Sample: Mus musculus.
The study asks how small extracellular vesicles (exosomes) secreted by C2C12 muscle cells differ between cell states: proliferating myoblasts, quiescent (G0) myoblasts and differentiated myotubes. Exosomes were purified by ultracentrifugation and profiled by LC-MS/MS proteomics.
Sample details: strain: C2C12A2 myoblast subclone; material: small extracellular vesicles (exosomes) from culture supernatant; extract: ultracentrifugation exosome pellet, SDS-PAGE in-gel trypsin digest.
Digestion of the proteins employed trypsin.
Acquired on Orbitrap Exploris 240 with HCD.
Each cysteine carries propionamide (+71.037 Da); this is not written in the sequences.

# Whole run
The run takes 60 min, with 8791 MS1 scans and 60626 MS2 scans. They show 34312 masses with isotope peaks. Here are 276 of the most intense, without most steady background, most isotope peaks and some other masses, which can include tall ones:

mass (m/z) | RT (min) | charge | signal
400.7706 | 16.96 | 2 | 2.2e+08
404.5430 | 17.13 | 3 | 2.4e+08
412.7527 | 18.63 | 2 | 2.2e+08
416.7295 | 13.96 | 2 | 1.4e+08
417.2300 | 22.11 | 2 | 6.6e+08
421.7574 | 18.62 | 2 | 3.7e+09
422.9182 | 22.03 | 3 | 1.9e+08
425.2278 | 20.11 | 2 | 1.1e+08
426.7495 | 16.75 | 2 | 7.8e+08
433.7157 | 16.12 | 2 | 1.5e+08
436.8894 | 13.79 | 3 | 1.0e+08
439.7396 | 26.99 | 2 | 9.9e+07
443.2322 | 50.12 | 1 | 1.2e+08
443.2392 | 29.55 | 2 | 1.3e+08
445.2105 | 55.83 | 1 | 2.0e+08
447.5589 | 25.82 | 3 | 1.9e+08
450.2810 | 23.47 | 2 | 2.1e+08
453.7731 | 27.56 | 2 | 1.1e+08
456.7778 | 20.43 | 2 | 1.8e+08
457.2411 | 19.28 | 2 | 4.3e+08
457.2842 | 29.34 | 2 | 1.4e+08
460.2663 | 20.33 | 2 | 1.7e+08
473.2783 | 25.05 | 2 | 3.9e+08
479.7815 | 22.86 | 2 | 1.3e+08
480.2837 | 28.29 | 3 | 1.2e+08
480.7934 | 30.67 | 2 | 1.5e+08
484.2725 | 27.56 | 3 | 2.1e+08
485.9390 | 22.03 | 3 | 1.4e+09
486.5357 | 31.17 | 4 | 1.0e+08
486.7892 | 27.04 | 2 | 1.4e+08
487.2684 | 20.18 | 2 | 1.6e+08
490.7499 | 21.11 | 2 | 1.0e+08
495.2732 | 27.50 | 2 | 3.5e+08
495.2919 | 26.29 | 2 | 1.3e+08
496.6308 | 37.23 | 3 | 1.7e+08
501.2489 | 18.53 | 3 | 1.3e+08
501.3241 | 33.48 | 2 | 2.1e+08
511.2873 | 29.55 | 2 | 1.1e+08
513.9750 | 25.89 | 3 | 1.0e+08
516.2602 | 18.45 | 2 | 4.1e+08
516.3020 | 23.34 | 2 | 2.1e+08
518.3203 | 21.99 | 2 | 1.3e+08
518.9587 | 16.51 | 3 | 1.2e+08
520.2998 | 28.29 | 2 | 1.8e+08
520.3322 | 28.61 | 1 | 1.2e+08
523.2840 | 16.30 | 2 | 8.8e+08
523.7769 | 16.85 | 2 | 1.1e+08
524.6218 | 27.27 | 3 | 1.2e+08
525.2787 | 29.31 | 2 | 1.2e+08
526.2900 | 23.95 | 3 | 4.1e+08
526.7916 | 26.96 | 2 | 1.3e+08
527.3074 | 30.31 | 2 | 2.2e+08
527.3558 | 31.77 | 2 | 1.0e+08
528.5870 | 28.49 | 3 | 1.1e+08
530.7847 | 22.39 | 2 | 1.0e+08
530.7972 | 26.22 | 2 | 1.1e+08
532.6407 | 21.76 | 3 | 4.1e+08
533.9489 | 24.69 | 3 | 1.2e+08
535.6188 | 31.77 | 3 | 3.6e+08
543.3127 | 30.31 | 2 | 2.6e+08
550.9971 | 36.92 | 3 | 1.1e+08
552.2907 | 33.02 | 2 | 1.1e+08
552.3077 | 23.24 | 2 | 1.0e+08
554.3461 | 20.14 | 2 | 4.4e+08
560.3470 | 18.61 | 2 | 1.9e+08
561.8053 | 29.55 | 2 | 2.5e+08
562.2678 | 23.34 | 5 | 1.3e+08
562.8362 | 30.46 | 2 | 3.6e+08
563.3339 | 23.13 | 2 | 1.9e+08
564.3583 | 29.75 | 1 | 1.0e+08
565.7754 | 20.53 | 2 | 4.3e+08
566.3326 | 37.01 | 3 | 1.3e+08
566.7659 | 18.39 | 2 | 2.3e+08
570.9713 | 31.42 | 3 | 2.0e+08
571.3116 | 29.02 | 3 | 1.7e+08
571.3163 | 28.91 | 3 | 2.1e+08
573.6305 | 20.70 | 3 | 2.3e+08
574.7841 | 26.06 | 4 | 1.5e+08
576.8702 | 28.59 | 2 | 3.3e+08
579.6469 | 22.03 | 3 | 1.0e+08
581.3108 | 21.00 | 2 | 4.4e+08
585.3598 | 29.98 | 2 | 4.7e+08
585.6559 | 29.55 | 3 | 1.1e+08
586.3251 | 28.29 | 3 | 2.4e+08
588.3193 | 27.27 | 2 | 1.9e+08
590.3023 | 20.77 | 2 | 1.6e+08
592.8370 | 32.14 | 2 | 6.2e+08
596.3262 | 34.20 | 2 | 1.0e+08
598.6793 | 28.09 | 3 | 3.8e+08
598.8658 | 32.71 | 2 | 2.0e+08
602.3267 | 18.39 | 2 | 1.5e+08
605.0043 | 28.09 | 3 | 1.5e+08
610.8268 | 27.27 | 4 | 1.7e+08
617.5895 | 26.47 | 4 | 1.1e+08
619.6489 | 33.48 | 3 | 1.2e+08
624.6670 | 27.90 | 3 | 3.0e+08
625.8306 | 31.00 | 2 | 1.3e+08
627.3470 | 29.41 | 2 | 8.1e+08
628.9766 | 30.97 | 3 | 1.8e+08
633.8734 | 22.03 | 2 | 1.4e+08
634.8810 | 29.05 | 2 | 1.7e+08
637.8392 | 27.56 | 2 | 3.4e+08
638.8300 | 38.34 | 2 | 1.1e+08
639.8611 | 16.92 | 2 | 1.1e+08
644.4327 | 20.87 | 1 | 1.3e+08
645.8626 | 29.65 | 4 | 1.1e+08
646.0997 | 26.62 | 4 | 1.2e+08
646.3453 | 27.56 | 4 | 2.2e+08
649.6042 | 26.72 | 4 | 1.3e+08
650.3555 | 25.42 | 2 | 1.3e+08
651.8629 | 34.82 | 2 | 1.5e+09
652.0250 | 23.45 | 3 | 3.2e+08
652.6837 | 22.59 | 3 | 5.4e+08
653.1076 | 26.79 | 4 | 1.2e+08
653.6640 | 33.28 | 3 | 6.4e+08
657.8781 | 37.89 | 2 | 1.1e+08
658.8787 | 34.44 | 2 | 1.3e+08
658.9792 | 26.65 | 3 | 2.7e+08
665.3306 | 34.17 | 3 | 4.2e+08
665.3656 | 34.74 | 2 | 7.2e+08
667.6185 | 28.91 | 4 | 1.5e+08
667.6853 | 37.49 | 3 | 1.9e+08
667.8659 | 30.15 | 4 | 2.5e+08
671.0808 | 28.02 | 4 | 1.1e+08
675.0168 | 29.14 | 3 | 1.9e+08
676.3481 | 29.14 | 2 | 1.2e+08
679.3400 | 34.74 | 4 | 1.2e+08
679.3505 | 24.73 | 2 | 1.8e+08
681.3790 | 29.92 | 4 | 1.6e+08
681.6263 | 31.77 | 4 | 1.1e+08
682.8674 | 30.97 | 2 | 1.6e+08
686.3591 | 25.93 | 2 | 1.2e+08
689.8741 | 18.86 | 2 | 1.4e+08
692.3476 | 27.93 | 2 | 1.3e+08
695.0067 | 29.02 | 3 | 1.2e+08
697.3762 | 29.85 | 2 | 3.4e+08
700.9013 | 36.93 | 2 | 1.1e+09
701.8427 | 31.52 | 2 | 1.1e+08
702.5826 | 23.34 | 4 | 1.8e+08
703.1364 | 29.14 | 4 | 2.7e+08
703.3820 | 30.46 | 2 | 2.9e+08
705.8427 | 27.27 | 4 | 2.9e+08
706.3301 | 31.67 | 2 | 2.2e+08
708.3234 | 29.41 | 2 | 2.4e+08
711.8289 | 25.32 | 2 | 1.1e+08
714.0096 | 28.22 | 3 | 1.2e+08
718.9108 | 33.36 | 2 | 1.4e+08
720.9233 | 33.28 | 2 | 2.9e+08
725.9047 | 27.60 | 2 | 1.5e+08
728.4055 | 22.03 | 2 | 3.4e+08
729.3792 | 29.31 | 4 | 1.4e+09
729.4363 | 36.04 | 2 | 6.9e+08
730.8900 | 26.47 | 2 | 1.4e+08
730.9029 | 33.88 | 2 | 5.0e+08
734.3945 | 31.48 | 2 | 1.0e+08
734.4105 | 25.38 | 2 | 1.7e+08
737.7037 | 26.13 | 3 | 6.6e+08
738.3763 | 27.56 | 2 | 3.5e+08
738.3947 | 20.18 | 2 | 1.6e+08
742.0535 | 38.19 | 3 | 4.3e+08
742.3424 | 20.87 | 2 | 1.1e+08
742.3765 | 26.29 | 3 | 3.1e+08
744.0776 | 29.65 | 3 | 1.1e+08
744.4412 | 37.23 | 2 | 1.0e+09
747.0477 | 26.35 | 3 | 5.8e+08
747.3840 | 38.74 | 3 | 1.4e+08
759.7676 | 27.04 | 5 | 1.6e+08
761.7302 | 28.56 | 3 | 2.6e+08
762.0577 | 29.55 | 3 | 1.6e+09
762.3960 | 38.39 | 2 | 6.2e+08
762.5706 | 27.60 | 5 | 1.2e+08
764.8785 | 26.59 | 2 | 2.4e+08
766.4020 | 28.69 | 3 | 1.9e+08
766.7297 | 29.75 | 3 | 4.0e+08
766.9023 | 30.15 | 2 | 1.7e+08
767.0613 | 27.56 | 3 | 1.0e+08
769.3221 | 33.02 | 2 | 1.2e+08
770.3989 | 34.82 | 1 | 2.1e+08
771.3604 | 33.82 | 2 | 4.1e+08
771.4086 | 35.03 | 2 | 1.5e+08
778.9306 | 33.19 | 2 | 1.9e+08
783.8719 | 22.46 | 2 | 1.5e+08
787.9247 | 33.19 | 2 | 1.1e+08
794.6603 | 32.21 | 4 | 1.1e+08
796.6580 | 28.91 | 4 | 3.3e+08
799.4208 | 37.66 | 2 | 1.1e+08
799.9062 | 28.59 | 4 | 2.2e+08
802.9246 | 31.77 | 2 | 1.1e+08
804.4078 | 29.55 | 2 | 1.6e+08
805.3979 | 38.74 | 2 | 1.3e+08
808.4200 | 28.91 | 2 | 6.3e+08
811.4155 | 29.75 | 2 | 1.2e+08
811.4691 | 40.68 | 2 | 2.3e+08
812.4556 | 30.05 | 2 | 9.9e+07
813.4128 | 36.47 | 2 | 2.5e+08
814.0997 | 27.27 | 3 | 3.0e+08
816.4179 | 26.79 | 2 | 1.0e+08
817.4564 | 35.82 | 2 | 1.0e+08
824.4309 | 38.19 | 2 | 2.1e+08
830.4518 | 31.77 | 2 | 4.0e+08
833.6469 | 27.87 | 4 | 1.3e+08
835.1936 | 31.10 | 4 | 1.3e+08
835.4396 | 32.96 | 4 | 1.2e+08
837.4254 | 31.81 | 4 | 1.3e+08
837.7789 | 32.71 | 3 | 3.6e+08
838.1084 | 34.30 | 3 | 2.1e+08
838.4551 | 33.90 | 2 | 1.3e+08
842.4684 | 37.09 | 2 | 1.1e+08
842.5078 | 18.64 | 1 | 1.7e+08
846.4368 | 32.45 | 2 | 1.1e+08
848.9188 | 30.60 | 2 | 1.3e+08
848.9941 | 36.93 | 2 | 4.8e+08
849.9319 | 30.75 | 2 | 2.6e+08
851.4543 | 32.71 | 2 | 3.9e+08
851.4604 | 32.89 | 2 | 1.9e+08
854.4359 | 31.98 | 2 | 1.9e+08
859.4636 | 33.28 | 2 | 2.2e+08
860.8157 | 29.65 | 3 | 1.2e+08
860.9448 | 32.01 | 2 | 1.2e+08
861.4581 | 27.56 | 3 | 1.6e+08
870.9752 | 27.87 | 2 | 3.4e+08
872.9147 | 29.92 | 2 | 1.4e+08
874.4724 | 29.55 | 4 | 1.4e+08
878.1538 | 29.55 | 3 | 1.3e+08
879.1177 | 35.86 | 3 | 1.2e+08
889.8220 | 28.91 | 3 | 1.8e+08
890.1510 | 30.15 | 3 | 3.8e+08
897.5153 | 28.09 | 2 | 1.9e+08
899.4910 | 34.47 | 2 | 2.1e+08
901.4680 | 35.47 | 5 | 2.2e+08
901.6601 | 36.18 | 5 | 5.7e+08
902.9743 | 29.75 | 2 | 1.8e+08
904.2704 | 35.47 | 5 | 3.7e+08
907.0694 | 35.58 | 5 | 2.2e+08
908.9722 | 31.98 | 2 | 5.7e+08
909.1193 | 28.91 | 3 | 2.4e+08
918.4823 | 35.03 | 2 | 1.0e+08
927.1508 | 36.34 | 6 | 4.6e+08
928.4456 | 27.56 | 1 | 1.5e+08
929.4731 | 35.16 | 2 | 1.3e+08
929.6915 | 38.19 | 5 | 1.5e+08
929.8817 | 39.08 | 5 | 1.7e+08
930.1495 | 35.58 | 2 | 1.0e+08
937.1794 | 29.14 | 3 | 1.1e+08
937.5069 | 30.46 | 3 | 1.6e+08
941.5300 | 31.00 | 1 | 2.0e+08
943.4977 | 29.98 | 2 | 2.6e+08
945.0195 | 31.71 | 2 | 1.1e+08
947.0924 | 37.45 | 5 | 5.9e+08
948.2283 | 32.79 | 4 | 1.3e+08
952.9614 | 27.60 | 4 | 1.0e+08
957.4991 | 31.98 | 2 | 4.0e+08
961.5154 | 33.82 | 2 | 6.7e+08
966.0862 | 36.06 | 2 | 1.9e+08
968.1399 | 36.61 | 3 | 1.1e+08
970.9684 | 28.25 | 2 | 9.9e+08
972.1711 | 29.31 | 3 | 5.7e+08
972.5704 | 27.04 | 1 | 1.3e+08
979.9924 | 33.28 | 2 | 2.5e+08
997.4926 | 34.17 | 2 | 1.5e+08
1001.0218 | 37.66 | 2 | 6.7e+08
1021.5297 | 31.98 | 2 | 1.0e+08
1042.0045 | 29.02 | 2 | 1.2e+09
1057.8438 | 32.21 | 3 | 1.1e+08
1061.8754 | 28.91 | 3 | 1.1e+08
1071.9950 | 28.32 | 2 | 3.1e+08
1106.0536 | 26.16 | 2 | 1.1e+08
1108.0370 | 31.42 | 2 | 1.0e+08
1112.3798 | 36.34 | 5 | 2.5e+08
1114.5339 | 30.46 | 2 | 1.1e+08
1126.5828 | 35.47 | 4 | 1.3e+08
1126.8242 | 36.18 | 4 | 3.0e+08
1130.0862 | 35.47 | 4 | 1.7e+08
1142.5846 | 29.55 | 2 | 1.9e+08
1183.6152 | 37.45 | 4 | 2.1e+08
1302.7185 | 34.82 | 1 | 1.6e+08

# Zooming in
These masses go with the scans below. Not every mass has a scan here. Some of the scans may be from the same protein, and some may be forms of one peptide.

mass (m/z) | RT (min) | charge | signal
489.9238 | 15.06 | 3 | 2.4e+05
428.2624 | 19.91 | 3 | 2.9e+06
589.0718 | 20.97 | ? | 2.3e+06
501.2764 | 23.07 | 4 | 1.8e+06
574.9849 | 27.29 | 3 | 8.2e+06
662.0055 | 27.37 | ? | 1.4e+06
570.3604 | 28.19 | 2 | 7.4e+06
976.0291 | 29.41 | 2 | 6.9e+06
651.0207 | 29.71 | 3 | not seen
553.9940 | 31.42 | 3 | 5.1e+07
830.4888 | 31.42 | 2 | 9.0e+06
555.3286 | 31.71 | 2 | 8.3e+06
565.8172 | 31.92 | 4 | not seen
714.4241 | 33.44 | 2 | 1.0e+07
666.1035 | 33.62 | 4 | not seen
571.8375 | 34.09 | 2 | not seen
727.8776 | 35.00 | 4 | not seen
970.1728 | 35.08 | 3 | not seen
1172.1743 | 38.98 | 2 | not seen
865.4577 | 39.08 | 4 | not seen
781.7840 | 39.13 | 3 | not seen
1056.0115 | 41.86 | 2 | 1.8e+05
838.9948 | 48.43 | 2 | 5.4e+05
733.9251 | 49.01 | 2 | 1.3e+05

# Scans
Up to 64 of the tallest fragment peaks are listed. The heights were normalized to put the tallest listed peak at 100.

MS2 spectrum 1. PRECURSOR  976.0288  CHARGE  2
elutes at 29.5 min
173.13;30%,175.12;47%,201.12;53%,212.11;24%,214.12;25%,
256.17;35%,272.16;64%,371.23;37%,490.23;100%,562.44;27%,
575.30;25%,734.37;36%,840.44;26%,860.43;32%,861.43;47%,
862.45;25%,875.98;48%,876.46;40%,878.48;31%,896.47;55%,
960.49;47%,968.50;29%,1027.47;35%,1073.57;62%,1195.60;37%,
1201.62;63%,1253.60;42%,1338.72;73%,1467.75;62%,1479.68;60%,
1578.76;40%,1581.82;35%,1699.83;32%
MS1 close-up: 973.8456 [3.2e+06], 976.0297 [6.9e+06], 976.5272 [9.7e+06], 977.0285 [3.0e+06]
Peak identities: 175.12 -> y1; 861.43 -> y7; 960.49 -> y8; 1073.57 -> y9; 1338.72 -> y11; 1467.75 -> y12; 734.37 -> y12^2; 840.44 -> y14^2; 875.98 -> y15^2; 201.12 -> b2; 272.16 -> b3; 371.23 -> b4; 878.48 -> b8; 173.13 -> a2
Top hit: TVAVLEHQLVEVEETVR
Posterior probability: 99%

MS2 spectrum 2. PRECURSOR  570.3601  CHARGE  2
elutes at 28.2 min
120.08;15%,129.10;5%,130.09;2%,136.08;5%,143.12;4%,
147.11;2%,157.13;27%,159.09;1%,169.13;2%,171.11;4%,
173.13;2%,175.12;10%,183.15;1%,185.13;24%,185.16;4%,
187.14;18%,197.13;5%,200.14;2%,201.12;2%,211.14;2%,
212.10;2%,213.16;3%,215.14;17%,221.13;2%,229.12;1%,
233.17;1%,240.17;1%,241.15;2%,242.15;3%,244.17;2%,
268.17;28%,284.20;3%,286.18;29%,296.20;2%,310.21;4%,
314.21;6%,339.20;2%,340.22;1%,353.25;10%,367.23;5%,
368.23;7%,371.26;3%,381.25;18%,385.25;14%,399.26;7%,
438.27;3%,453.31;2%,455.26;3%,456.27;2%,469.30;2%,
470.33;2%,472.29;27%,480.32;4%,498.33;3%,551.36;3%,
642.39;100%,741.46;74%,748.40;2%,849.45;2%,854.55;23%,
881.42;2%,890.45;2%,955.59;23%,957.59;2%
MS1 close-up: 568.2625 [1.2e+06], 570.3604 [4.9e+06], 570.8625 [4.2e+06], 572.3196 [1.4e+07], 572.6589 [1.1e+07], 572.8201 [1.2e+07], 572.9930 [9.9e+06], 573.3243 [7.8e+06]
Peak identities: 175.12 -> y1; 385.25 -> y3; 472.29 -> y4; 642.39 -> y6; 741.46 -> y7; 854.55 -> y8; 955.59 -> y9; 185.13 -> b2; 286.18 -> b3; 399.26 -> b4; 498.33 -> b5; 368.23 -> y3-NH3; 455.26 -> y4-NH3; 469.30 -> y9-H2O^2; 268.17 -> b3-H2O; 381.25 -> b4-H2O; 480.32 -> b5-H2O; 551.36 -> b6-H2O; 157.13 -> a2; 371.26 -> a4; 143.12 -> int(VA-CO); 171.11 -> int(VA); 183.15 -> int(PL-CO); 187.14 -> int(LT-CO); 197.13 -> int(LT-H2O); 211.14 -> int(PL); 213.16 -> int(LV); 215.14 -> int(LT); 284.20 -> int(LVA); 296.20 -> int(TLV-H2O); 314.21 -> int(TLV)
Top hit: ALTLVAVSPLR
Posterior probability: 99%

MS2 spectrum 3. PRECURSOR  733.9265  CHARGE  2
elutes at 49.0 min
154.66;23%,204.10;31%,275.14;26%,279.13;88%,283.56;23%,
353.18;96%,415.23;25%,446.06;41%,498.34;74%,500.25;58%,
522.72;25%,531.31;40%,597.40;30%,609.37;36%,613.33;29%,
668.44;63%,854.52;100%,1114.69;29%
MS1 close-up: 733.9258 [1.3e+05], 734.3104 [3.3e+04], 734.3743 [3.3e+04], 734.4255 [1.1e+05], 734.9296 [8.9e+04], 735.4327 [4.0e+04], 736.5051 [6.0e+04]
Peak identities: 498.34 -> y4; 668.44 -> y6; 854.52 -> y7; 353.18 -> b3; 500.25 -> b4; 613.33 -> b5
Top hit: [Gln->pyro-Glu]-QLQFLWAVPLIR
Posterior probability: 99%

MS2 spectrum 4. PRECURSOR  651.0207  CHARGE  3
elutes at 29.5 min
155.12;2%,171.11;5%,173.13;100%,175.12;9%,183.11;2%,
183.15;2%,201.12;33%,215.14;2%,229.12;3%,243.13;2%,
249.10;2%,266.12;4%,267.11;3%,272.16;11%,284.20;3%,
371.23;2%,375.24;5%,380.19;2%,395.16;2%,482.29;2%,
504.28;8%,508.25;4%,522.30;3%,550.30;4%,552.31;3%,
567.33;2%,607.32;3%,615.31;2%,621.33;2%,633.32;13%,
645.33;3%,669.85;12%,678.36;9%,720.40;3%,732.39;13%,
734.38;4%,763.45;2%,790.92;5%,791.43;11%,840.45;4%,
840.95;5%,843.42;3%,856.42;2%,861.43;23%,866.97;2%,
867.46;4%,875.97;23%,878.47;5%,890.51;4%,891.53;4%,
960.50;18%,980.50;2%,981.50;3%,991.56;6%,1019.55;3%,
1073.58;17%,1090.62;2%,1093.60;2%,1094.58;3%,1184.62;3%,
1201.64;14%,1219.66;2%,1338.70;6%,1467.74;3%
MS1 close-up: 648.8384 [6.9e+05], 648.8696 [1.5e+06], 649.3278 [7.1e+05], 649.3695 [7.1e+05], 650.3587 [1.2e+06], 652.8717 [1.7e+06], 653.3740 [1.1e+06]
The same neutral mass as scan 1, in a different charge state and at about the same time. The peaks in common include that scan's y7, y8, y9, y11, y12, y12^2, y14^2 and y15^2.
Peak identities: 175.12 -> y1; 375.24 -> y3; 504.28 -> y4; 633.32 -> y5; 732.39 -> y6; 861.43 -> y7; 960.50 -> y8; 1073.58 -> y9; 1201.64 -> y10; 1338.70 -> y11; 669.85 -> y11^2; 1467.74 -> y12; 734.38 -> y12^2; 790.92 -> y13^2; 840.45 -> y14^2; 875.97 -> y15^2; 201.12 -> b2; 272.16 -> b3; 371.23 -> b4; 878.47 -> b8; 991.56 -> b9; 1090.62 -> b10; 1219.66 -> b11; 615.31 -> y5-H2O; 843.42 -> y7-H2O; 1184.62 -> y10-NH3; 866.97 -> y15-H2O^2; 867.46 -> y15-NH3^2; 183.11 -> b2-H2O; 173.13 -> a2; 171.11 -> int(VA); 215.14 -> int(LE-CO); 229.12 -> int(VE); 243.13 -> int(LE); 249.10 -> int(EH-H2O); 266.12 -> int(HQ); 267.11 -> int(EH); 284.20 -> int(AVL); 380.19 -> int(LEH); 395.16 -> int(EHQ); 508.25 -> int(LEHQ); 840.95 -> y14^2 isotope
Top hit: TVAVLEHQLVEVEETVR
Posterior probability: 99%

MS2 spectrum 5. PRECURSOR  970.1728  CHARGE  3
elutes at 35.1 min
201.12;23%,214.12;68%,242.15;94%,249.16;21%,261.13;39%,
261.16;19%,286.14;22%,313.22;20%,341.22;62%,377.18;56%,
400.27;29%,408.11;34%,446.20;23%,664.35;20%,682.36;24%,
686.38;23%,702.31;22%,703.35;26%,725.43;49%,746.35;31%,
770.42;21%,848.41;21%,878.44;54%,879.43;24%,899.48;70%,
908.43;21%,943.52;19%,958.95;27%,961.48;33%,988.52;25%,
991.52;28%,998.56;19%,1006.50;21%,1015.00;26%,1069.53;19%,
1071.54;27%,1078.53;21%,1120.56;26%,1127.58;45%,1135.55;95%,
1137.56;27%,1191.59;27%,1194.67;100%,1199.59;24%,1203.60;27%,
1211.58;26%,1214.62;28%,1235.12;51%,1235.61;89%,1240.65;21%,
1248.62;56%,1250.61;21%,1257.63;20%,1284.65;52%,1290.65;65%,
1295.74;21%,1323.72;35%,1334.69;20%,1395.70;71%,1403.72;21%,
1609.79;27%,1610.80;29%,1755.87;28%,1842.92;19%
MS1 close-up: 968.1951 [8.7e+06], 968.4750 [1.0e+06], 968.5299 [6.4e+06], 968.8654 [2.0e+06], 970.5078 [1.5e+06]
Peak identities: 400.27 -> y3; 899.48 -> y8; 1214.62 -> y10; 1015.00 -> y17^2; 1071.54 -> y18^2; 1135.55 -> y19^2; 1199.59 -> y20^2; 1235.12 -> y21^2; 1284.65 -> y22^2; 242.15 -> b3; 341.22 -> b4; 313.22 -> a4; 286.14 -> int(EVG); 1235.61 -> y21^2 isotope
Top hit: AVAVVAQQLLSQGEHYWEVEVGDKPR
Posterior probability: 90%

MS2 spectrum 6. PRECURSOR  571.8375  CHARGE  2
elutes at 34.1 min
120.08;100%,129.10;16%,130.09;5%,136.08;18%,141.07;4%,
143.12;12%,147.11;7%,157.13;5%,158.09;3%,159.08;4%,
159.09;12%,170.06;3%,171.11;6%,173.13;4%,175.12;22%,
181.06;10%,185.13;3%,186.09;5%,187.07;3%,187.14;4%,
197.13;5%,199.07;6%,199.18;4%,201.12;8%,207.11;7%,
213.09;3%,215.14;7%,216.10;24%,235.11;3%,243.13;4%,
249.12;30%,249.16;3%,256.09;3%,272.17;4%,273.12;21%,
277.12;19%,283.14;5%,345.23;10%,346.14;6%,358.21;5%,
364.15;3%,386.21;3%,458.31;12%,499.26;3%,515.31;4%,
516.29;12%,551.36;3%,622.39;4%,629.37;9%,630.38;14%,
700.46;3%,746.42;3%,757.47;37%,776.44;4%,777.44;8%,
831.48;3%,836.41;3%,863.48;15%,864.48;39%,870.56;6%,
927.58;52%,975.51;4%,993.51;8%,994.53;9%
Peak identities: 175.12 -> y1; 345.23 -> y3; 458.31 -> y4; 757.47 -> y6; 870.56 -> y7; 927.58 -> y8; 216.10 -> b2; 273.12 -> b3; 386.21 -> b4; 158.09 -> y1-NH3; 199.07 -> b2-NH3; 256.09 -> b3-NH3; 358.21 -> a4; 159.09 -> W immonium
Top hit: SQGLWLLGLR
Posterior probability: 99%

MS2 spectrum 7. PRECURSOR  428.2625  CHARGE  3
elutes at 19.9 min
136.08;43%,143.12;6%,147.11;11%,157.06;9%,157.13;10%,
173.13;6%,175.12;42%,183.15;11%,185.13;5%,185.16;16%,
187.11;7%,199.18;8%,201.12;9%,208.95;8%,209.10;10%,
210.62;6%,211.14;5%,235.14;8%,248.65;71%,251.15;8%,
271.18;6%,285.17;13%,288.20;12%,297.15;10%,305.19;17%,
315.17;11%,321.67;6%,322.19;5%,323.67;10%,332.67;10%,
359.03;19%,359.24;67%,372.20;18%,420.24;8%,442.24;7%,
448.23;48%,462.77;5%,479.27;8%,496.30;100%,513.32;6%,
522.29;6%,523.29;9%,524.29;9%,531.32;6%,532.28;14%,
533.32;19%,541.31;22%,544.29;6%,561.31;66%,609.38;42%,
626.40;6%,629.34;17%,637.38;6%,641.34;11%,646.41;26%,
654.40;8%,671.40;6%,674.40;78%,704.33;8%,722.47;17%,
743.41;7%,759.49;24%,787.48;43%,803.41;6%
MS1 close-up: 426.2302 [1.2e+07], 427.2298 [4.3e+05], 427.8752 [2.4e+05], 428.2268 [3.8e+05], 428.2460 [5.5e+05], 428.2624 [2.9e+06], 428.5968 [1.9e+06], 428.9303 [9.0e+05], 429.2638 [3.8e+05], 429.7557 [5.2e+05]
Peak identities: 175.12 -> y1; 288.20 -> y2; 359.24 -> y3; 496.30 -> y4; 248.65 -> y4^2; 609.38 -> y5; 305.19 -> y5^2; 722.47 -> y6; 285.17 -> b2; 448.23 -> b3; 561.31 -> b4; 674.40 -> b5; 787.48 -> b6; 462.77 -> b7^2; 271.18 -> y2-NH3; 479.27 -> y4-NH3; 544.29 -> b4-NH3; 420.24 -> a3; 533.32 -> a4; 759.49 -> a6; 157.13 -> int(AL-CO); 185.13 -> int(AL); 209.10 -> int(HA); 251.15 -> int(LH); 322.19 -> int(LHA); 136.08 -> Y immonium
Top hit: RQYLLLHALR
Posterior probability: 99%

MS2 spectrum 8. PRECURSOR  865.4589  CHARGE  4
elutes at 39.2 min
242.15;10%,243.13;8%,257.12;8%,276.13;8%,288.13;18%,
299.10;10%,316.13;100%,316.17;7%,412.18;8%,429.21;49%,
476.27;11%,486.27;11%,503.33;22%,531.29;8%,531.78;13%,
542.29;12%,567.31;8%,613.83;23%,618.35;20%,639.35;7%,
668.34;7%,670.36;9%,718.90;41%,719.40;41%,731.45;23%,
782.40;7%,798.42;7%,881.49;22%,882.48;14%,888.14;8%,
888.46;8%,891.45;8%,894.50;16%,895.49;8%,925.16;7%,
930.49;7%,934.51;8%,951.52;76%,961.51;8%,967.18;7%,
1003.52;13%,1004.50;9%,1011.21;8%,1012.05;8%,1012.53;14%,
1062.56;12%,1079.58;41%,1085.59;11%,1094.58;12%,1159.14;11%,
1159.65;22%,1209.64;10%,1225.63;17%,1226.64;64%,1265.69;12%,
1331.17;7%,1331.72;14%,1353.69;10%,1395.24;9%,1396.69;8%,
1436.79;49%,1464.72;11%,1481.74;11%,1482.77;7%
Peak identities: 503.33 -> y4; 618.35 -> y5; 731.45 -> y6; 894.50 -> y7; 951.52 -> y8; 476.27 -> y8^2; 1079.58 -> y9; 1226.64 -> y10; 613.83 -> y10^2; 1436.79 -> y12; 718.90 -> y12^2; 1159.14 -> y20^2; 1265.69 -> y22^2; 1395.24 -> y24^2; 930.49 -> y24^3; 316.13 -> b2; 429.21 -> b3; 542.29 -> b4; 670.36 -> b5; 798.42 -> b6; 934.51 -> y8-NH3; 1062.56 -> y9-NH3; 531.29 -> y9-H2O^2; 531.78 -> y9-NH3^2; 1209.64 -> y10-NH3; 888.46 -> y15-NH3^2; 1003.52 -> b17-NH3^2; 288.13 -> a2; 242.15 -> int(LQ); 243.13 -> int(EL); 257.12 -> int(QQ); 276.13 -> int(FQ); 486.27 -> int(PIFQ); 567.31 -> int(PINLE); 719.40 -> y12^2 isotope; 1159.65 -> y20^2 isotope
Top hit: WELLQQMNVGTRPINLEPIFQGYIDSLKR
Posterior probability: 99%

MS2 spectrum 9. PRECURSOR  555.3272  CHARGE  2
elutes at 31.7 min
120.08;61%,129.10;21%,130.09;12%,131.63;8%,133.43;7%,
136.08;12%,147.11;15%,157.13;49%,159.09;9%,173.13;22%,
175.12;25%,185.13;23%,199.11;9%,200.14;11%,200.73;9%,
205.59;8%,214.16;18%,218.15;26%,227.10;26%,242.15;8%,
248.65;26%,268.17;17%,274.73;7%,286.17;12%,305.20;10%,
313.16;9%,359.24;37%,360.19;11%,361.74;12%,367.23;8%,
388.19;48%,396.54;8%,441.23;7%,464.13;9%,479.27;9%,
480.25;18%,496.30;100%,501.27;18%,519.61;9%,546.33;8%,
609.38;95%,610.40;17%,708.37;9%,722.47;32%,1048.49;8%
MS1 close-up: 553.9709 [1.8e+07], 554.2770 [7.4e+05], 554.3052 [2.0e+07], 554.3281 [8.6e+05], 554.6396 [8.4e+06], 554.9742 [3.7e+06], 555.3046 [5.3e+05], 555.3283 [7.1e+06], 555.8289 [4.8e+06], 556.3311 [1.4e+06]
Compared with scan 7, the neutral mass is about 173.13 Da lighter. Shared peaks include scan 7's y1, y3, y4, y4^2, y5, y5^2 and y6. Shifted by that mass: scan 7's b4 to 388.19 (b3 here), b5 to 501.27 (b4 here).
Peak identities: 175.12 -> y1; 359.24 -> y3; 496.30 -> y4; 248.65 -> y4^2; 609.38 -> y5; 305.20 -> y5^2; 722.47 -> y6; 361.74 -> y6^2; 388.19 -> b3; 501.27 -> b4; 479.27 -> y4-NH3; 360.19 -> a3; 546.33 -> p-H2O^2; 157.13 -> int(AL-CO); 185.13 -> int(AL); 136.08 -> Y immonium
Top hit: [Gln->pyro-Glu]-QYLLLHALR
Posterior probability: 99%

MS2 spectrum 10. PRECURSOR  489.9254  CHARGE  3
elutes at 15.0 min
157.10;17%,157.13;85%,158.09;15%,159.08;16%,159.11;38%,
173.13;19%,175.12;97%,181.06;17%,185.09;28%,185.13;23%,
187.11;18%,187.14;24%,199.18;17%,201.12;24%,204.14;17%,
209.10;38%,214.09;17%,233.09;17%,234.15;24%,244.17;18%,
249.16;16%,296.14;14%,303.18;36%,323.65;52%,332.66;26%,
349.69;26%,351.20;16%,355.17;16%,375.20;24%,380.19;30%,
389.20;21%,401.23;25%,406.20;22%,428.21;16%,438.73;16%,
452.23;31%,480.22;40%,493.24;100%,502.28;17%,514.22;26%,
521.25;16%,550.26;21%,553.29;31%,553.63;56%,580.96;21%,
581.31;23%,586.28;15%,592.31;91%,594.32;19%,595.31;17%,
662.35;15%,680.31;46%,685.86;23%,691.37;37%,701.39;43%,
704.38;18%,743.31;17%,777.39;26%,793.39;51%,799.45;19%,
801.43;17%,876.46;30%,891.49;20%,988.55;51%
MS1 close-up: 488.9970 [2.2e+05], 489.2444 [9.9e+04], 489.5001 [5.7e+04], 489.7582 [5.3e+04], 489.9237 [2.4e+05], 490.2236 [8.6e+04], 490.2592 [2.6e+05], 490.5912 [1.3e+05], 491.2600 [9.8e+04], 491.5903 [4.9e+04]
Peak identities: 175.12 -> y1; 406.20 -> y4; 493.24 -> y5; 592.31 -> y6; 691.37 -> y7; 891.49 -> y9; 988.55 -> y10; 685.86 -> y14^2; 185.09 -> b2; 480.22 -> b5; 332.66 -> b7^2; 777.39 -> b8; 389.20 -> b8^2; 876.46 -> b9; 438.73 -> b9^2; 158.09 -> y1-NH3; 323.65 -> b7-H2O^2; 380.19 -> b8-H2O^2; 157.10 -> a2; 452.23 -> a5
Top hit: PSSAHPSLVVSSSGR
Posterior probability: 99%

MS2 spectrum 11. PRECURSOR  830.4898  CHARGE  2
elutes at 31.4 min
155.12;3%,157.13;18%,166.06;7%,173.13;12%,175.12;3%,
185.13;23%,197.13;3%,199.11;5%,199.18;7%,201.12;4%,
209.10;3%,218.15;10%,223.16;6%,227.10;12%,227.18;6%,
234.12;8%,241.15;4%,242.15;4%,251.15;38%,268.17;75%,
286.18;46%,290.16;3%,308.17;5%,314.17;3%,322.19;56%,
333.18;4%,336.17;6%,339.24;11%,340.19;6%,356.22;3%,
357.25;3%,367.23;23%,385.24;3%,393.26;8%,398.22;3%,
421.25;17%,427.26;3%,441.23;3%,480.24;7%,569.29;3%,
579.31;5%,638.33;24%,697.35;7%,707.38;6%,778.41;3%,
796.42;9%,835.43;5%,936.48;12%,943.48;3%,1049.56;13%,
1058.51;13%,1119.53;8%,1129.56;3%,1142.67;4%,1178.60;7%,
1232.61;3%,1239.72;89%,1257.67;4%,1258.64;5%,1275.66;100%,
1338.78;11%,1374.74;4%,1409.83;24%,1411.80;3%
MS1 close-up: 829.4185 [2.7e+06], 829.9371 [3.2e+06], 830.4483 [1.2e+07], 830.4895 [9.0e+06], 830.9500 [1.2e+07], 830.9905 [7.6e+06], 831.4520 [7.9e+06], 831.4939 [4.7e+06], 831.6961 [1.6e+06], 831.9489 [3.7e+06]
Peak identities: 175.12 -> y1; 1142.67 -> y10; 1239.72 -> y11; 1338.78 -> y12; 1409.83 -> y13; 251.15 -> b2; 322.19 -> b3; 421.25 -> b4; 223.16 -> a2; 393.26 -> a4; 268.17 -> int(AVP); 308.17 -> int(HAV)
Top hit: LHAVPSQGLWLLGLR
Posterior probability: 90%
Probable co-eluting peptide: ALTVPELTQQVFDAK (2+), giving 185.13 -> b2; 218.15 -> y2; 286.18 -> b3; 333.18 -> y3; 385.24 -> b4; 480.24 -> y4; 579.31 -> y5; 707.38 -> y6; 835.43 -> y7; 936.48 -> y8; 1049.56 -> y9; 1178.60 -> y10; 1275.66 -> y11

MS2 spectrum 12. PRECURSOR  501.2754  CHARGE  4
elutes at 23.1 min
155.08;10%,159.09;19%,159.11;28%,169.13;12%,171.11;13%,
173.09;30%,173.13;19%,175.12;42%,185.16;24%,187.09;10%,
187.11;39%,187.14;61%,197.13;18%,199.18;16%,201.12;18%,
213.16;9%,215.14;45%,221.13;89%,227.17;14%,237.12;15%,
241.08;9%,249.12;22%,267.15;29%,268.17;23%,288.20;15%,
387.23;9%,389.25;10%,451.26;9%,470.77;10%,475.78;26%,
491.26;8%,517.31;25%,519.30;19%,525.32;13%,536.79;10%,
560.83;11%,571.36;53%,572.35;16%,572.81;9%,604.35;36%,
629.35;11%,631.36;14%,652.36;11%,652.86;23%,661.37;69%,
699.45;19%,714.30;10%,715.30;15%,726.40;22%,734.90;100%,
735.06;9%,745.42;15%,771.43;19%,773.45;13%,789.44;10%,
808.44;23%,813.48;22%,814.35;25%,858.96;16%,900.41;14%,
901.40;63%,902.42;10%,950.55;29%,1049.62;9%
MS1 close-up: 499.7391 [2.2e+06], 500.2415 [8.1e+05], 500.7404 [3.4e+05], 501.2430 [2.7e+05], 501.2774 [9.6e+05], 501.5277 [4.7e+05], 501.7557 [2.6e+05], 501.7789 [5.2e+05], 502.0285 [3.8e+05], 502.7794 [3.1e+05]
Peak identities: 175.12 -> y1; 571.36 -> y5; 699.45 -> y6; 813.48 -> y7; 950.55 -> y8; 475.78 -> y8^2; 1049.62 -> y9; 525.32 -> y9^2; 560.83 -> y10^2; 604.35 -> y11^2; 661.37 -> y12^2; 734.90 -> y13^2; 808.44 -> y14^2; 858.96 -> y15^2; 173.09 -> b2; 387.23 -> b4; 652.36 -> y12-H2O^2; 652.86 -> y12-NH3^2; 726.40 -> y13-NH3^2; 155.08 -> b2-H2O; 268.17 -> b3-H2O; 171.11 -> int(AV); 173.13 -> int(SL-CO); 185.16 -> int(LV-CO); 187.14 -> int(TL-CO); 197.13 -> int(TL-H2O); 201.12 -> int(SL); 213.16 -> int(LV); 215.14 -> int(TL); 221.13 -> int(TF-CO); 249.12 -> int(TF)
Top hit: ATLTFFNSAVHNKPSLVR
Posterior probability: 99%

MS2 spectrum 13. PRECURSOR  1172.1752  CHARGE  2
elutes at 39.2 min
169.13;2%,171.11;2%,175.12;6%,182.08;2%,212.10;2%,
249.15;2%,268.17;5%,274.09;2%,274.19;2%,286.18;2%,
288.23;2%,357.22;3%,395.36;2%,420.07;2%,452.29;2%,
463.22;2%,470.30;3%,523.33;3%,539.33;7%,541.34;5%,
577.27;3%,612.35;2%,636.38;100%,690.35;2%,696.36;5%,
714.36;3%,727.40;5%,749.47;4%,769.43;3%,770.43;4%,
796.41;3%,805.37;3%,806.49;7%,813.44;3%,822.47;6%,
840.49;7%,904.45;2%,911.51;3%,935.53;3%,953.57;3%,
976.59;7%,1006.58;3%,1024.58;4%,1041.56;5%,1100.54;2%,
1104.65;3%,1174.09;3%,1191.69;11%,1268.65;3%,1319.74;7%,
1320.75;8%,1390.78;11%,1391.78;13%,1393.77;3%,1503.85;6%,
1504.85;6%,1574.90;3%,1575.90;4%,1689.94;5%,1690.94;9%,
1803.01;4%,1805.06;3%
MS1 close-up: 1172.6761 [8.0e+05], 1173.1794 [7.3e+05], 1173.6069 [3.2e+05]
Peak identities: 175.12 -> y1; 274.19 -> y2; 539.33 -> y5; 636.38 -> y6; 749.47 -> y7; 806.49 -> y8; 976.59 -> y10; 1104.65 -> y11; 1191.69 -> y12; 1319.74 -> y13; 1390.78 -> y14; 1503.85 -> y15; 1574.90 -> y16; 1689.94 -> y17; 1803.01 -> y18; 286.18 -> b3; 470.30 -> b5; 541.34 -> b6; 769.43 -> b8; 840.49 -> b9; 953.57 -> b10; 268.17 -> b3-H2O; 452.29 -> b5-H2O; 523.33 -> b6-H2O; 822.47 -> b9-H2O; 1006.58 -> b11-H2O; 1690.94 -> b18-NH3; 171.11 -> int(GL); 357.22 -> int(ATLA); 1320.75 -> y13 isotope; 1391.78 -> y14 isotope; 1504.85 -> y15 isotope; 1575.90 -> y16 isotope
Top hit: LATLAALDALAQSQGLGLPPPAVR
Posterior probability: 99%

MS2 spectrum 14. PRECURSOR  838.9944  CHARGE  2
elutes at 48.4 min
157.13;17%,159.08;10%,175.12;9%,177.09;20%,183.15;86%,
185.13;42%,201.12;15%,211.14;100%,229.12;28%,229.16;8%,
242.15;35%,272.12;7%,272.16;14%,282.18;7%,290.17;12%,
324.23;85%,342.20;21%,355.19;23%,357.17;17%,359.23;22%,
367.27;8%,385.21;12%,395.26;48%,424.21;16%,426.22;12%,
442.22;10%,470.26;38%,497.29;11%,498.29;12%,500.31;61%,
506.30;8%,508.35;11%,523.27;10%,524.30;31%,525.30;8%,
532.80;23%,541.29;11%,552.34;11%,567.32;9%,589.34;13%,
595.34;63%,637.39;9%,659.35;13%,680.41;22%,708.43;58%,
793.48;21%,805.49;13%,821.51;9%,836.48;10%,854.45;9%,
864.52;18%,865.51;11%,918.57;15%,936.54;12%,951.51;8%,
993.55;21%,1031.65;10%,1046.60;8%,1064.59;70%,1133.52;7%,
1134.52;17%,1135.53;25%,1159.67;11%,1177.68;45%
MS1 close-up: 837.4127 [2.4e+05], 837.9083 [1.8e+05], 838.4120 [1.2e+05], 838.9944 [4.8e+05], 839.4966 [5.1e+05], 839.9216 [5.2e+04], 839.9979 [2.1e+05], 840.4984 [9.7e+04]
Peak identities: 177.09 -> y2; 290.17 -> y3; 500.31 -> y5; 229.12 -> b2; 342.20 -> b3; 470.26 -> b4; 567.32 -> b5; 680.41 -> b6; 793.48 -> b7; 864.52 -> b8; 993.55 -> b9; 1064.59 -> b10; 1177.68 -> b11; 159.08 -> y2-H2O; 272.16 -> y3-H2O; 1046.60 -> b10-H2O; 1159.67 -> b11-H2O; 201.12 -> a2; 272.12 -> int(AEA); 282.18 -> int(ALP); 324.23 -> int(PIL); 385.21 -> int(LAEA); 395.26 -> int(PILA); 524.30 -> int(PILAE); 595.34 -> int(PILAEA)
Top hit: LDLQPILAEALPILAS
Posterior probability: 99%

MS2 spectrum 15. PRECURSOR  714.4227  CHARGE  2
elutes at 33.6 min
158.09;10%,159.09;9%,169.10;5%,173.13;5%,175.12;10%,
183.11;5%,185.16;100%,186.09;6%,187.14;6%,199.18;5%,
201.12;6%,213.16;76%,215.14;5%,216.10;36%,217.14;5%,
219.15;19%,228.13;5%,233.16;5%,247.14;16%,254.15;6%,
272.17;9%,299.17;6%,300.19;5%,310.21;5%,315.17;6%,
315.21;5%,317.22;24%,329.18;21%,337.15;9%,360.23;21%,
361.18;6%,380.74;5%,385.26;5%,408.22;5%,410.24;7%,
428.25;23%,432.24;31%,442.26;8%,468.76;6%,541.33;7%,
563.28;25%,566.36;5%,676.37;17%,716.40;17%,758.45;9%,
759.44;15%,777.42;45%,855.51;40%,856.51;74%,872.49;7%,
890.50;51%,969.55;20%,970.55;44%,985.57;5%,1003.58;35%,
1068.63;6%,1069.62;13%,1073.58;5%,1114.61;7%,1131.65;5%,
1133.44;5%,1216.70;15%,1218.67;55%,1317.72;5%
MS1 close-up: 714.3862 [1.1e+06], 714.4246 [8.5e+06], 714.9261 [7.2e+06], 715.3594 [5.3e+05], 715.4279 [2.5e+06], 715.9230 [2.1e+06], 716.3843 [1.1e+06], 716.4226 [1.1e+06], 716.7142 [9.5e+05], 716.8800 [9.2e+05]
Peak identities: 175.12 -> y1; 272.17 -> y2; 385.26 -> y3; 758.45 -> y6; 855.51 -> y7; 428.25 -> y7^2; 969.55 -> y8; 213.16 -> b2; 360.23 -> b3; 158.09 -> y1-NH3; 185.16 -> a2; 361.18 -> int(FVN); 408.22 -> int(VNPP)
Top hit: LVFVNPPYLLPR
Posterior probability: 99%

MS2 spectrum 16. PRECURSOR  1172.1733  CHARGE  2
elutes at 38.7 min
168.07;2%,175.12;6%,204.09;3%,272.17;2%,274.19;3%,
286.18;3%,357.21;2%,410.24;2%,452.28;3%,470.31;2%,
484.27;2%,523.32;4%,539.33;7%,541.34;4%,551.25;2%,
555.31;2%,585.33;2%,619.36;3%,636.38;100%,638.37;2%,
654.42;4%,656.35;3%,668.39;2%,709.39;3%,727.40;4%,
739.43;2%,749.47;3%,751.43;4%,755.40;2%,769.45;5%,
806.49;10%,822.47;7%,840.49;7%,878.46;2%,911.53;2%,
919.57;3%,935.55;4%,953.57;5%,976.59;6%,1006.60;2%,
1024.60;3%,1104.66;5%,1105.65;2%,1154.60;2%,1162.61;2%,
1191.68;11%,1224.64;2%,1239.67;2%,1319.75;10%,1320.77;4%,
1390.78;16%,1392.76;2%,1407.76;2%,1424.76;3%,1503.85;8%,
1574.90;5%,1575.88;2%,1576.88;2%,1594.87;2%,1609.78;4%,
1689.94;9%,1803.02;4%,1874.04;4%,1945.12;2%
The same precursor as scan 13. Recurring here: that scan's y11, y12, y13, y14, y15, y16, y17 and y18.
Peak identities: 175.12 -> y1; 274.19 -> y2; 539.33 -> y5; 636.38 -> y6; 749.47 -> y7; 806.49 -> y8; 919.57 -> y9; 976.59 -> y10; 1104.66 -> y11; 1191.68 -> y12; 1319.75 -> y13; 1390.78 -> y14; 1503.85 -> y15; 1574.90 -> y16; 1689.94 -> y17; 1803.02 -> y18; 1874.04 -> y19; 1945.12 -> y20; 286.18 -> b3; 470.31 -> b5; 541.34 -> b6; 654.42 -> b7; 769.45 -> b8; 840.49 -> b9; 953.57 -> b10; 1024.60 -> b11; 1239.67 -> b13; 1424.76 -> b15; 1594.87 -> b17; 619.36 -> y6-NH3; 452.28 -> b5-H2O; 523.32 -> b6-H2O; 751.43 -> b8-H2O; 822.47 -> b9-H2O; 935.55 -> b10-H2O; 1006.60 -> b11-H2O; 1407.76 -> b15-NH3; 1576.88 -> b17-H2O; 357.21 -> int(ATLA)
Top hit: LATLAALDALAQSQGLGLPPPAVR
Posterior probability: 99%

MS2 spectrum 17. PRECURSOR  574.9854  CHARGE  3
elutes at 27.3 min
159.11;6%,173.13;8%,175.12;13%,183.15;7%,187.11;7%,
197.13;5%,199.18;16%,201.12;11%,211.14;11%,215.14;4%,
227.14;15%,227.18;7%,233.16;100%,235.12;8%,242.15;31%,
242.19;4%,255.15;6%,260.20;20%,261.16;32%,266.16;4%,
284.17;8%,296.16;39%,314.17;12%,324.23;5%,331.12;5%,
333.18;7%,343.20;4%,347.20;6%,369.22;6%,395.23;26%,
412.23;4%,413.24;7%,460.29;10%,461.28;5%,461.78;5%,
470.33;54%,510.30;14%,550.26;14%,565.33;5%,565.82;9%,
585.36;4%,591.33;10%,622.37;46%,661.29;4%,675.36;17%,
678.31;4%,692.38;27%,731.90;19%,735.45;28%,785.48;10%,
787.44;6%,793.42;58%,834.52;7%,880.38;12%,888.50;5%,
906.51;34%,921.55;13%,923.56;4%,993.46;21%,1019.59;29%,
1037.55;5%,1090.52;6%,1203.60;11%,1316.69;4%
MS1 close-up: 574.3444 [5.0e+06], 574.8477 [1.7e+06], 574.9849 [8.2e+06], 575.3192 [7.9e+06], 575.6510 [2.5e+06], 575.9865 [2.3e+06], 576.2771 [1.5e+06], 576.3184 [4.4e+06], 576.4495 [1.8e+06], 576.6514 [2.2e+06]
Peak identities: 260.20 -> y2; 470.33 -> y4; 585.36 -> y5; 785.48 -> y7; 461.78 -> y8^2; 1019.59 -> y9; 510.30 -> y9^2; 675.36 -> y12^2; 731.90 -> y13^2; 261.16 -> b2; 242.19 -> y2-H2O; 565.82 -> y10-NH3^2; 233.16 -> a2; 324.23 -> int(PLL); 331.12 -> int(SDQ); 550.26 -> int(PHSID)
Top hit: FLISDQPHSIDPLLK
Posterior probability: 99%

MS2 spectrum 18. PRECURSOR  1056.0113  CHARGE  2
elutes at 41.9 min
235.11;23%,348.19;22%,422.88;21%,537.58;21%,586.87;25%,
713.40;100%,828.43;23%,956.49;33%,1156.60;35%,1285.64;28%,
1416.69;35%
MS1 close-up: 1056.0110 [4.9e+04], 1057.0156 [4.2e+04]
Peak identities: 713.40 -> y6; 828.43 -> y7; 956.49 -> y8; 1156.60 -> y10; 1285.64 -> y11; 1416.69 -> y12; 235.11 -> b2; 348.19 -> b3
Top hit: SFIAEFMESLQDPDLNVR
Posterior probability: 90%

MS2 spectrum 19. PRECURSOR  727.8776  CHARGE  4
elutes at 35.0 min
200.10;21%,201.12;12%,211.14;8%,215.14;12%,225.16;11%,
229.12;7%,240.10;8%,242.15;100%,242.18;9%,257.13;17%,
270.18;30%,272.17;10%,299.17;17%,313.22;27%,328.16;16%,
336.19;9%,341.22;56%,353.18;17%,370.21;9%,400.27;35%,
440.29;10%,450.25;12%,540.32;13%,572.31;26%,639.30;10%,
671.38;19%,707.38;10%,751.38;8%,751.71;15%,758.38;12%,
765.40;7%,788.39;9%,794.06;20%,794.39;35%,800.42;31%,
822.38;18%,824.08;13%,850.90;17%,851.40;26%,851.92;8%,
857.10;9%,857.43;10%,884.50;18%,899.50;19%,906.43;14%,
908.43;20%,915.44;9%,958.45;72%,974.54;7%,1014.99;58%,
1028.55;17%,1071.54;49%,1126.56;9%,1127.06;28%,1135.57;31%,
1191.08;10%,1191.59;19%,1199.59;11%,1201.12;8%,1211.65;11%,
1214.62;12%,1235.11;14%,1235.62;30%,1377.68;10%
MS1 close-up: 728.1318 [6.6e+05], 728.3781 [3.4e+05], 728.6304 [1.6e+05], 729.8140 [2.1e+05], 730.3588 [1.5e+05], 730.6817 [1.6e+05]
Same neutral mass as scan 5, at another charge and at about the same time. Recurring here: that scan's y3, y8, y10, y17^2, y18^2, y19^2, y20^2 and y21^2.
Peak identities: 272.17 -> y2; 400.27 -> y3; 572.31 -> y5; 671.38 -> y6; 336.19 -> y6^2; 800.42 -> y7; 899.50 -> y8; 450.25 -> y8^2; 1028.55 -> y9; 1214.62 -> y10; 1377.68 -> y11; 822.38 -> y13^2; 850.90 -> y14^2; 958.45 -> y16^2; 639.30 -> y16^3; 1014.99 -> y17^2; 1071.54 -> y18^2; 1135.57 -> y19^2; 1199.59 -> y20^2; 1235.11 -> y21^2; 242.15 -> b3; 341.22 -> b4; 440.29 -> b5; 1126.56 -> y19-H2O^2; 1191.08 -> y20-NH3^2; 313.22 -> a4; 200.10 -> int(AQ); 201.12 -> int(LS); 229.12 -> int(EV); 257.13 -> int(QQ); 270.18 -> int(VAV); 299.17 -> int(VAQ); 328.16 -> int(AQQ); 851.40 -> y14^2 isotope; 1191.59 -> y20-NH3^2 isotope; 1235.62 -> y21^2 isotope
Top hit: AVAVVAQQLLSQGEHYWEVEVGDKPR
Posterior probability: 99%

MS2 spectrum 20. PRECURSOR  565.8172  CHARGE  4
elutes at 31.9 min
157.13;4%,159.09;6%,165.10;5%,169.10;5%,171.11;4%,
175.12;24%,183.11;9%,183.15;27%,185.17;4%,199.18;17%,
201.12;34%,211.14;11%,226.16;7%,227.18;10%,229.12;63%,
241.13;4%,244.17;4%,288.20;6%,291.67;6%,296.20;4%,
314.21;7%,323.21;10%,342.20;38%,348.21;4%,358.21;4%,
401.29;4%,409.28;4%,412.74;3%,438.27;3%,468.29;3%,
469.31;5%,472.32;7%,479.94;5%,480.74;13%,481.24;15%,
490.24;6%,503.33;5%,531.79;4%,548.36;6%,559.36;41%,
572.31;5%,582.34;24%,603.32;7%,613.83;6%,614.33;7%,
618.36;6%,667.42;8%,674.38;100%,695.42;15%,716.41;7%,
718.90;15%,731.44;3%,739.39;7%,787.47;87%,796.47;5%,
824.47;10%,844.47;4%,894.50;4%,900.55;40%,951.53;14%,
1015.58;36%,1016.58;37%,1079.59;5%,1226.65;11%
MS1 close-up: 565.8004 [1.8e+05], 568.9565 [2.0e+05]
Relative to scan 8, this peptide measures about 1198.57 Da lighter. The peaks in common include that scan's y5, y6, y7, y8, y9, y10, y10^2 and y12^2.
Peak identities: 175.12 -> y1; 503.33 -> y4; 618.36 -> y5; 731.44 -> y6; 894.50 -> y7; 951.53 -> y8; 1079.59 -> y9; 1226.65 -> y10; 613.83 -> y10^2; 718.90 -> y12^2; 468.29 -> b4; 582.34 -> b5; 291.67 -> b5^2; 695.42 -> b6; 348.21 -> b6^2; 824.47 -> b7; 412.74 -> b7^2; 531.79 -> y9-NH3^2; 241.13 -> b2-NH3; 1016.58 -> b9-H2O; 796.47 -> a7; 358.21 -> int(PIF); 438.27 -> int(PINL); 614.33 -> y10^2 isotope
Top hit: TRPINLEPIFQGYIDSLKR
Posterior probability: 99%

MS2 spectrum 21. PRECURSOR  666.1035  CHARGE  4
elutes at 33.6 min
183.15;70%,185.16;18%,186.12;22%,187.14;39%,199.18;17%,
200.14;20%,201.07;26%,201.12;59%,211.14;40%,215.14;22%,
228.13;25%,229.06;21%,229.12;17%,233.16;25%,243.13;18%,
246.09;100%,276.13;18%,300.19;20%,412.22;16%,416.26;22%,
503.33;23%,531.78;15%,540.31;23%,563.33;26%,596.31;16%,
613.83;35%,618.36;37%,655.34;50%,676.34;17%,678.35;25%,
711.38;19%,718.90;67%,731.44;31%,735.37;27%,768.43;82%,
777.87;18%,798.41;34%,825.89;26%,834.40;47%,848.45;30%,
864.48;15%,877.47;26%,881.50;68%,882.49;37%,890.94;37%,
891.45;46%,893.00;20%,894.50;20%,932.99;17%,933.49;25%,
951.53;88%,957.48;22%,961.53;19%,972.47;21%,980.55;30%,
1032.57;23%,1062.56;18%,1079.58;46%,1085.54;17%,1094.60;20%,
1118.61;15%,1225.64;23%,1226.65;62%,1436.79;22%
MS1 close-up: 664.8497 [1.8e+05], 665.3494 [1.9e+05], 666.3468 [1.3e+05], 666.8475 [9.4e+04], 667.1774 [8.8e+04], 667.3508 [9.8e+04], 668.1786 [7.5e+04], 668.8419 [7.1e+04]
Relative to scan 20, the neutral mass is about 401.15 Da heavier. Shared peaks include that scan's y5, y6, y7, y8, y9, y10, y10^2 and y12^2. Moved by the same mass: that scan's b7 to 1225.64 (b11 here).
Peak identities: 503.33 -> y4; 618.36 -> y5; 731.44 -> y6; 894.50 -> y7; 951.53 -> y8; 1079.58 -> y9; 1226.65 -> y10; 613.83 -> y10^2; 1436.79 -> y12; 718.90 -> y12^2; 246.09 -> b2; 1225.64 -> b11; 200.14 -> y3-NH3^2; 877.47 -> y7-NH3; 1062.56 -> y9-NH3; 531.78 -> y9-NH3^2; 229.06 -> b2-NH3; 957.48 -> b17-NH3^2
Top hit: MNVGTRPINLEPIFQGYIDSLKR
Posterior probability: 90%

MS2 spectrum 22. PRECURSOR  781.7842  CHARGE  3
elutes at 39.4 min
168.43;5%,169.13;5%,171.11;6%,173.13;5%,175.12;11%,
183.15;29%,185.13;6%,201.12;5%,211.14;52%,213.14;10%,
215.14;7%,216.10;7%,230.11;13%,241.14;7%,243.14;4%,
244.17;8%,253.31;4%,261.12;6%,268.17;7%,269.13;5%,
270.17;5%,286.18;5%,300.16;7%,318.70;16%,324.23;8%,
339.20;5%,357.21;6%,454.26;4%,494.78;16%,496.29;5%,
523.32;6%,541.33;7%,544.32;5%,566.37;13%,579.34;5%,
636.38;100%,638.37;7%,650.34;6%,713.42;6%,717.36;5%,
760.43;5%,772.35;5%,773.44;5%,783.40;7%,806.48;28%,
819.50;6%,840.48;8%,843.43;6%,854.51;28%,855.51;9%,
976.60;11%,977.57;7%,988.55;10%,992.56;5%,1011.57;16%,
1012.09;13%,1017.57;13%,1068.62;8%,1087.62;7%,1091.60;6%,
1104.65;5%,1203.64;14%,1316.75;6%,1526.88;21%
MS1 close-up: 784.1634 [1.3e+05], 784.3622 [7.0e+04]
The same neutral mass as scan 16, in a different charge state. Shared peaks include that scan's b3, b6, b9, y1, y6, y8, y10 and y11.
Peak identities: 175.12 -> y1; 270.17 -> y5^2; 636.38 -> y6; 318.70 -> y6^2; 806.48 -> y8; 976.60 -> y10; 1104.65 -> y11; 185.13 -> b2; 286.18 -> b3; 541.33 -> b6; 840.48 -> b9; 1087.62 -> y11-NH3; 544.32 -> y11-NH3^2; 268.17 -> b3-H2O; 523.32 -> b6-H2O; 300.16 -> int(ALD); 357.21 -> int(ATLA)
Top hit: LATLAALDALAQSQGLGLPPPAVR
Posterior probability: 90%

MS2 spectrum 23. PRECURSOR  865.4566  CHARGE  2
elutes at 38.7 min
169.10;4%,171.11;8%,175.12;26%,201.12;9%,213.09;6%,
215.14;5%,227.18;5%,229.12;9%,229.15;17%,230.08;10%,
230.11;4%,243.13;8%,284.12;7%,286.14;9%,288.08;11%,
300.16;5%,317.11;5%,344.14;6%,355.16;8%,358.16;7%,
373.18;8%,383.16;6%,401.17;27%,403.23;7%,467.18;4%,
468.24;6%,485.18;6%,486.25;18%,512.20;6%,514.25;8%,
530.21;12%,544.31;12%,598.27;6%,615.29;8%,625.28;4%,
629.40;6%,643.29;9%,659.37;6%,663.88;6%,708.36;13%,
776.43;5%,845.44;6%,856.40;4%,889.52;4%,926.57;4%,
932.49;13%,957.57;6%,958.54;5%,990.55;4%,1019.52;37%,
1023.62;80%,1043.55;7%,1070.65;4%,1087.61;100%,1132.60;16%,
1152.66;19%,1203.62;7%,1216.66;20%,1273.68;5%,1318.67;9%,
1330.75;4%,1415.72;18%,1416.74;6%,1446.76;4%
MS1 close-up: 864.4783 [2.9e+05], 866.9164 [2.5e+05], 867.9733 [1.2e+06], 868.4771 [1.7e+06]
Peak identities: 175.12 -> y1; 403.23 -> y3; 629.40 -> y5; 776.43 -> y6; 889.52 -> y7; 1087.61 -> y9; 544.31 -> y9^2; 1216.66 -> y10; 171.11 -> b2; 286.14 -> b3; 401.17 -> b4; 514.25 -> b5; 643.29 -> b6; 926.57 -> y8-CH4SO; 1023.62 -> y9-CH4SO; 1152.66 -> y10-CH4SO; 383.16 -> b4-H2O; 625.28 -> b6-H2O; 615.29 -> a6; 288.08 -> int(GDD); 344.14 -> int(DDL); 358.16 -> int(DLE)
Top hit: LGDDLEPTLM[Oxidation]LLLDR
Posterior probability: 99%
Probable co-eluting peptide: DNSPDALSSWEELLR (2+), giving 230.08 -> b2; 317.11 -> b3; 659.37 -> y5; 932.49 -> y7; 1132.60 -> y9; 1318.67 -> y11; 1415.72 -> y12

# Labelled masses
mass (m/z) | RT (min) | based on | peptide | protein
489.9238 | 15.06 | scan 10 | PSSAHPSLVVSSSGR | Trim72
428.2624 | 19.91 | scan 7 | RQYLLLHALR | Cand2
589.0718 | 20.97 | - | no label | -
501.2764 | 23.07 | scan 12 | ATLTFFNSAVHNKPSLVR | Cand2
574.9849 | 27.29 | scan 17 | FLISDQPHSIDPLLK | Cand2
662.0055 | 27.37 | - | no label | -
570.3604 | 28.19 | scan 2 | ALTLVAVSPLR | a variant or close relative of Cand2
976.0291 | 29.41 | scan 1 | TVAVLEHQLVEVEETVR | Trim72
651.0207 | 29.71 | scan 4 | TVAVLEHQLVEVEETVR | Trim72
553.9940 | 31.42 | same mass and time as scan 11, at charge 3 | LHAVPSQGLWLLGLR | Trim72
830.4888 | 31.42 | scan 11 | LHAVPSQGLWLLGLR | Trim72
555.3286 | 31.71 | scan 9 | [Gln->pyro-Glu]-QYLLLHALR | Cand2
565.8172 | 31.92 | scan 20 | TRPINLEPIFQGYIDSLKR | KRT2 of Homo sapiens (or a close relative), a contaminant
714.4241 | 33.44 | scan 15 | LVFVNPPYLLPR | Cand2
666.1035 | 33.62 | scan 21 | MNVGTRPINLEPIFQGYIDSLKR | KRT2 of Homo sapiens (or a close relative), a contaminant
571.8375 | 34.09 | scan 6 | SQGLWLLGLR | Trim72
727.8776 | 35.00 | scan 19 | AVAVVAQQLLSQGEHYWEVEVGDKPR | Trim72
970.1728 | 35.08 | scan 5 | AVAVVAQQLLSQGEHYWEVEVGDKPR | Trim72
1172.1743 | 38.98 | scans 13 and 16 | LATLAALDALAQSQGLGLPPPAVR | Cand2
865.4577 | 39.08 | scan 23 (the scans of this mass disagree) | LGDDLEPTLM[Oxidation]LLLDR | Cand2
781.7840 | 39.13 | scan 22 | LATLAALDALAQSQGLGLPPPAVR | Cand2
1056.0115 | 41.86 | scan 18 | SFIAEFMESLQDPDLNVR | Cand2
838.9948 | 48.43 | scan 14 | LDLQPILAEALPILAS | Cand2
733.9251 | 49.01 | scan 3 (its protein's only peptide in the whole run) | [Gln->pyro-Glu]-QLQFLWAVPLIR | Ube3b (rests on one peptide)

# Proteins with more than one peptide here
- Scans 1, 4, 5, 6, 10, 11 and 19: 5 peptides of Tripartite motif-containing protein 72 (Trim72, Q1XH17). These scans cover residues 150-166, 295-309, 331-356 and 372-386 of its 477 residues.
- Scans 2, 7, 9, 12, 13, 14, 15, 16, 17, 18, 22 and 23: 10 peptides of Cullin-associated NEDD8-dissociated protein 2 (Cand2, Q6ZQ73) or of its close relatives.
- Scans 8, 20 and 21: 3 peptides of Keratin, type II cytoskeletal 2 epidermal (KRT2, P35908, Homo sapiens), a common contaminant. These scans cover residues 210-238 of its 639 residues.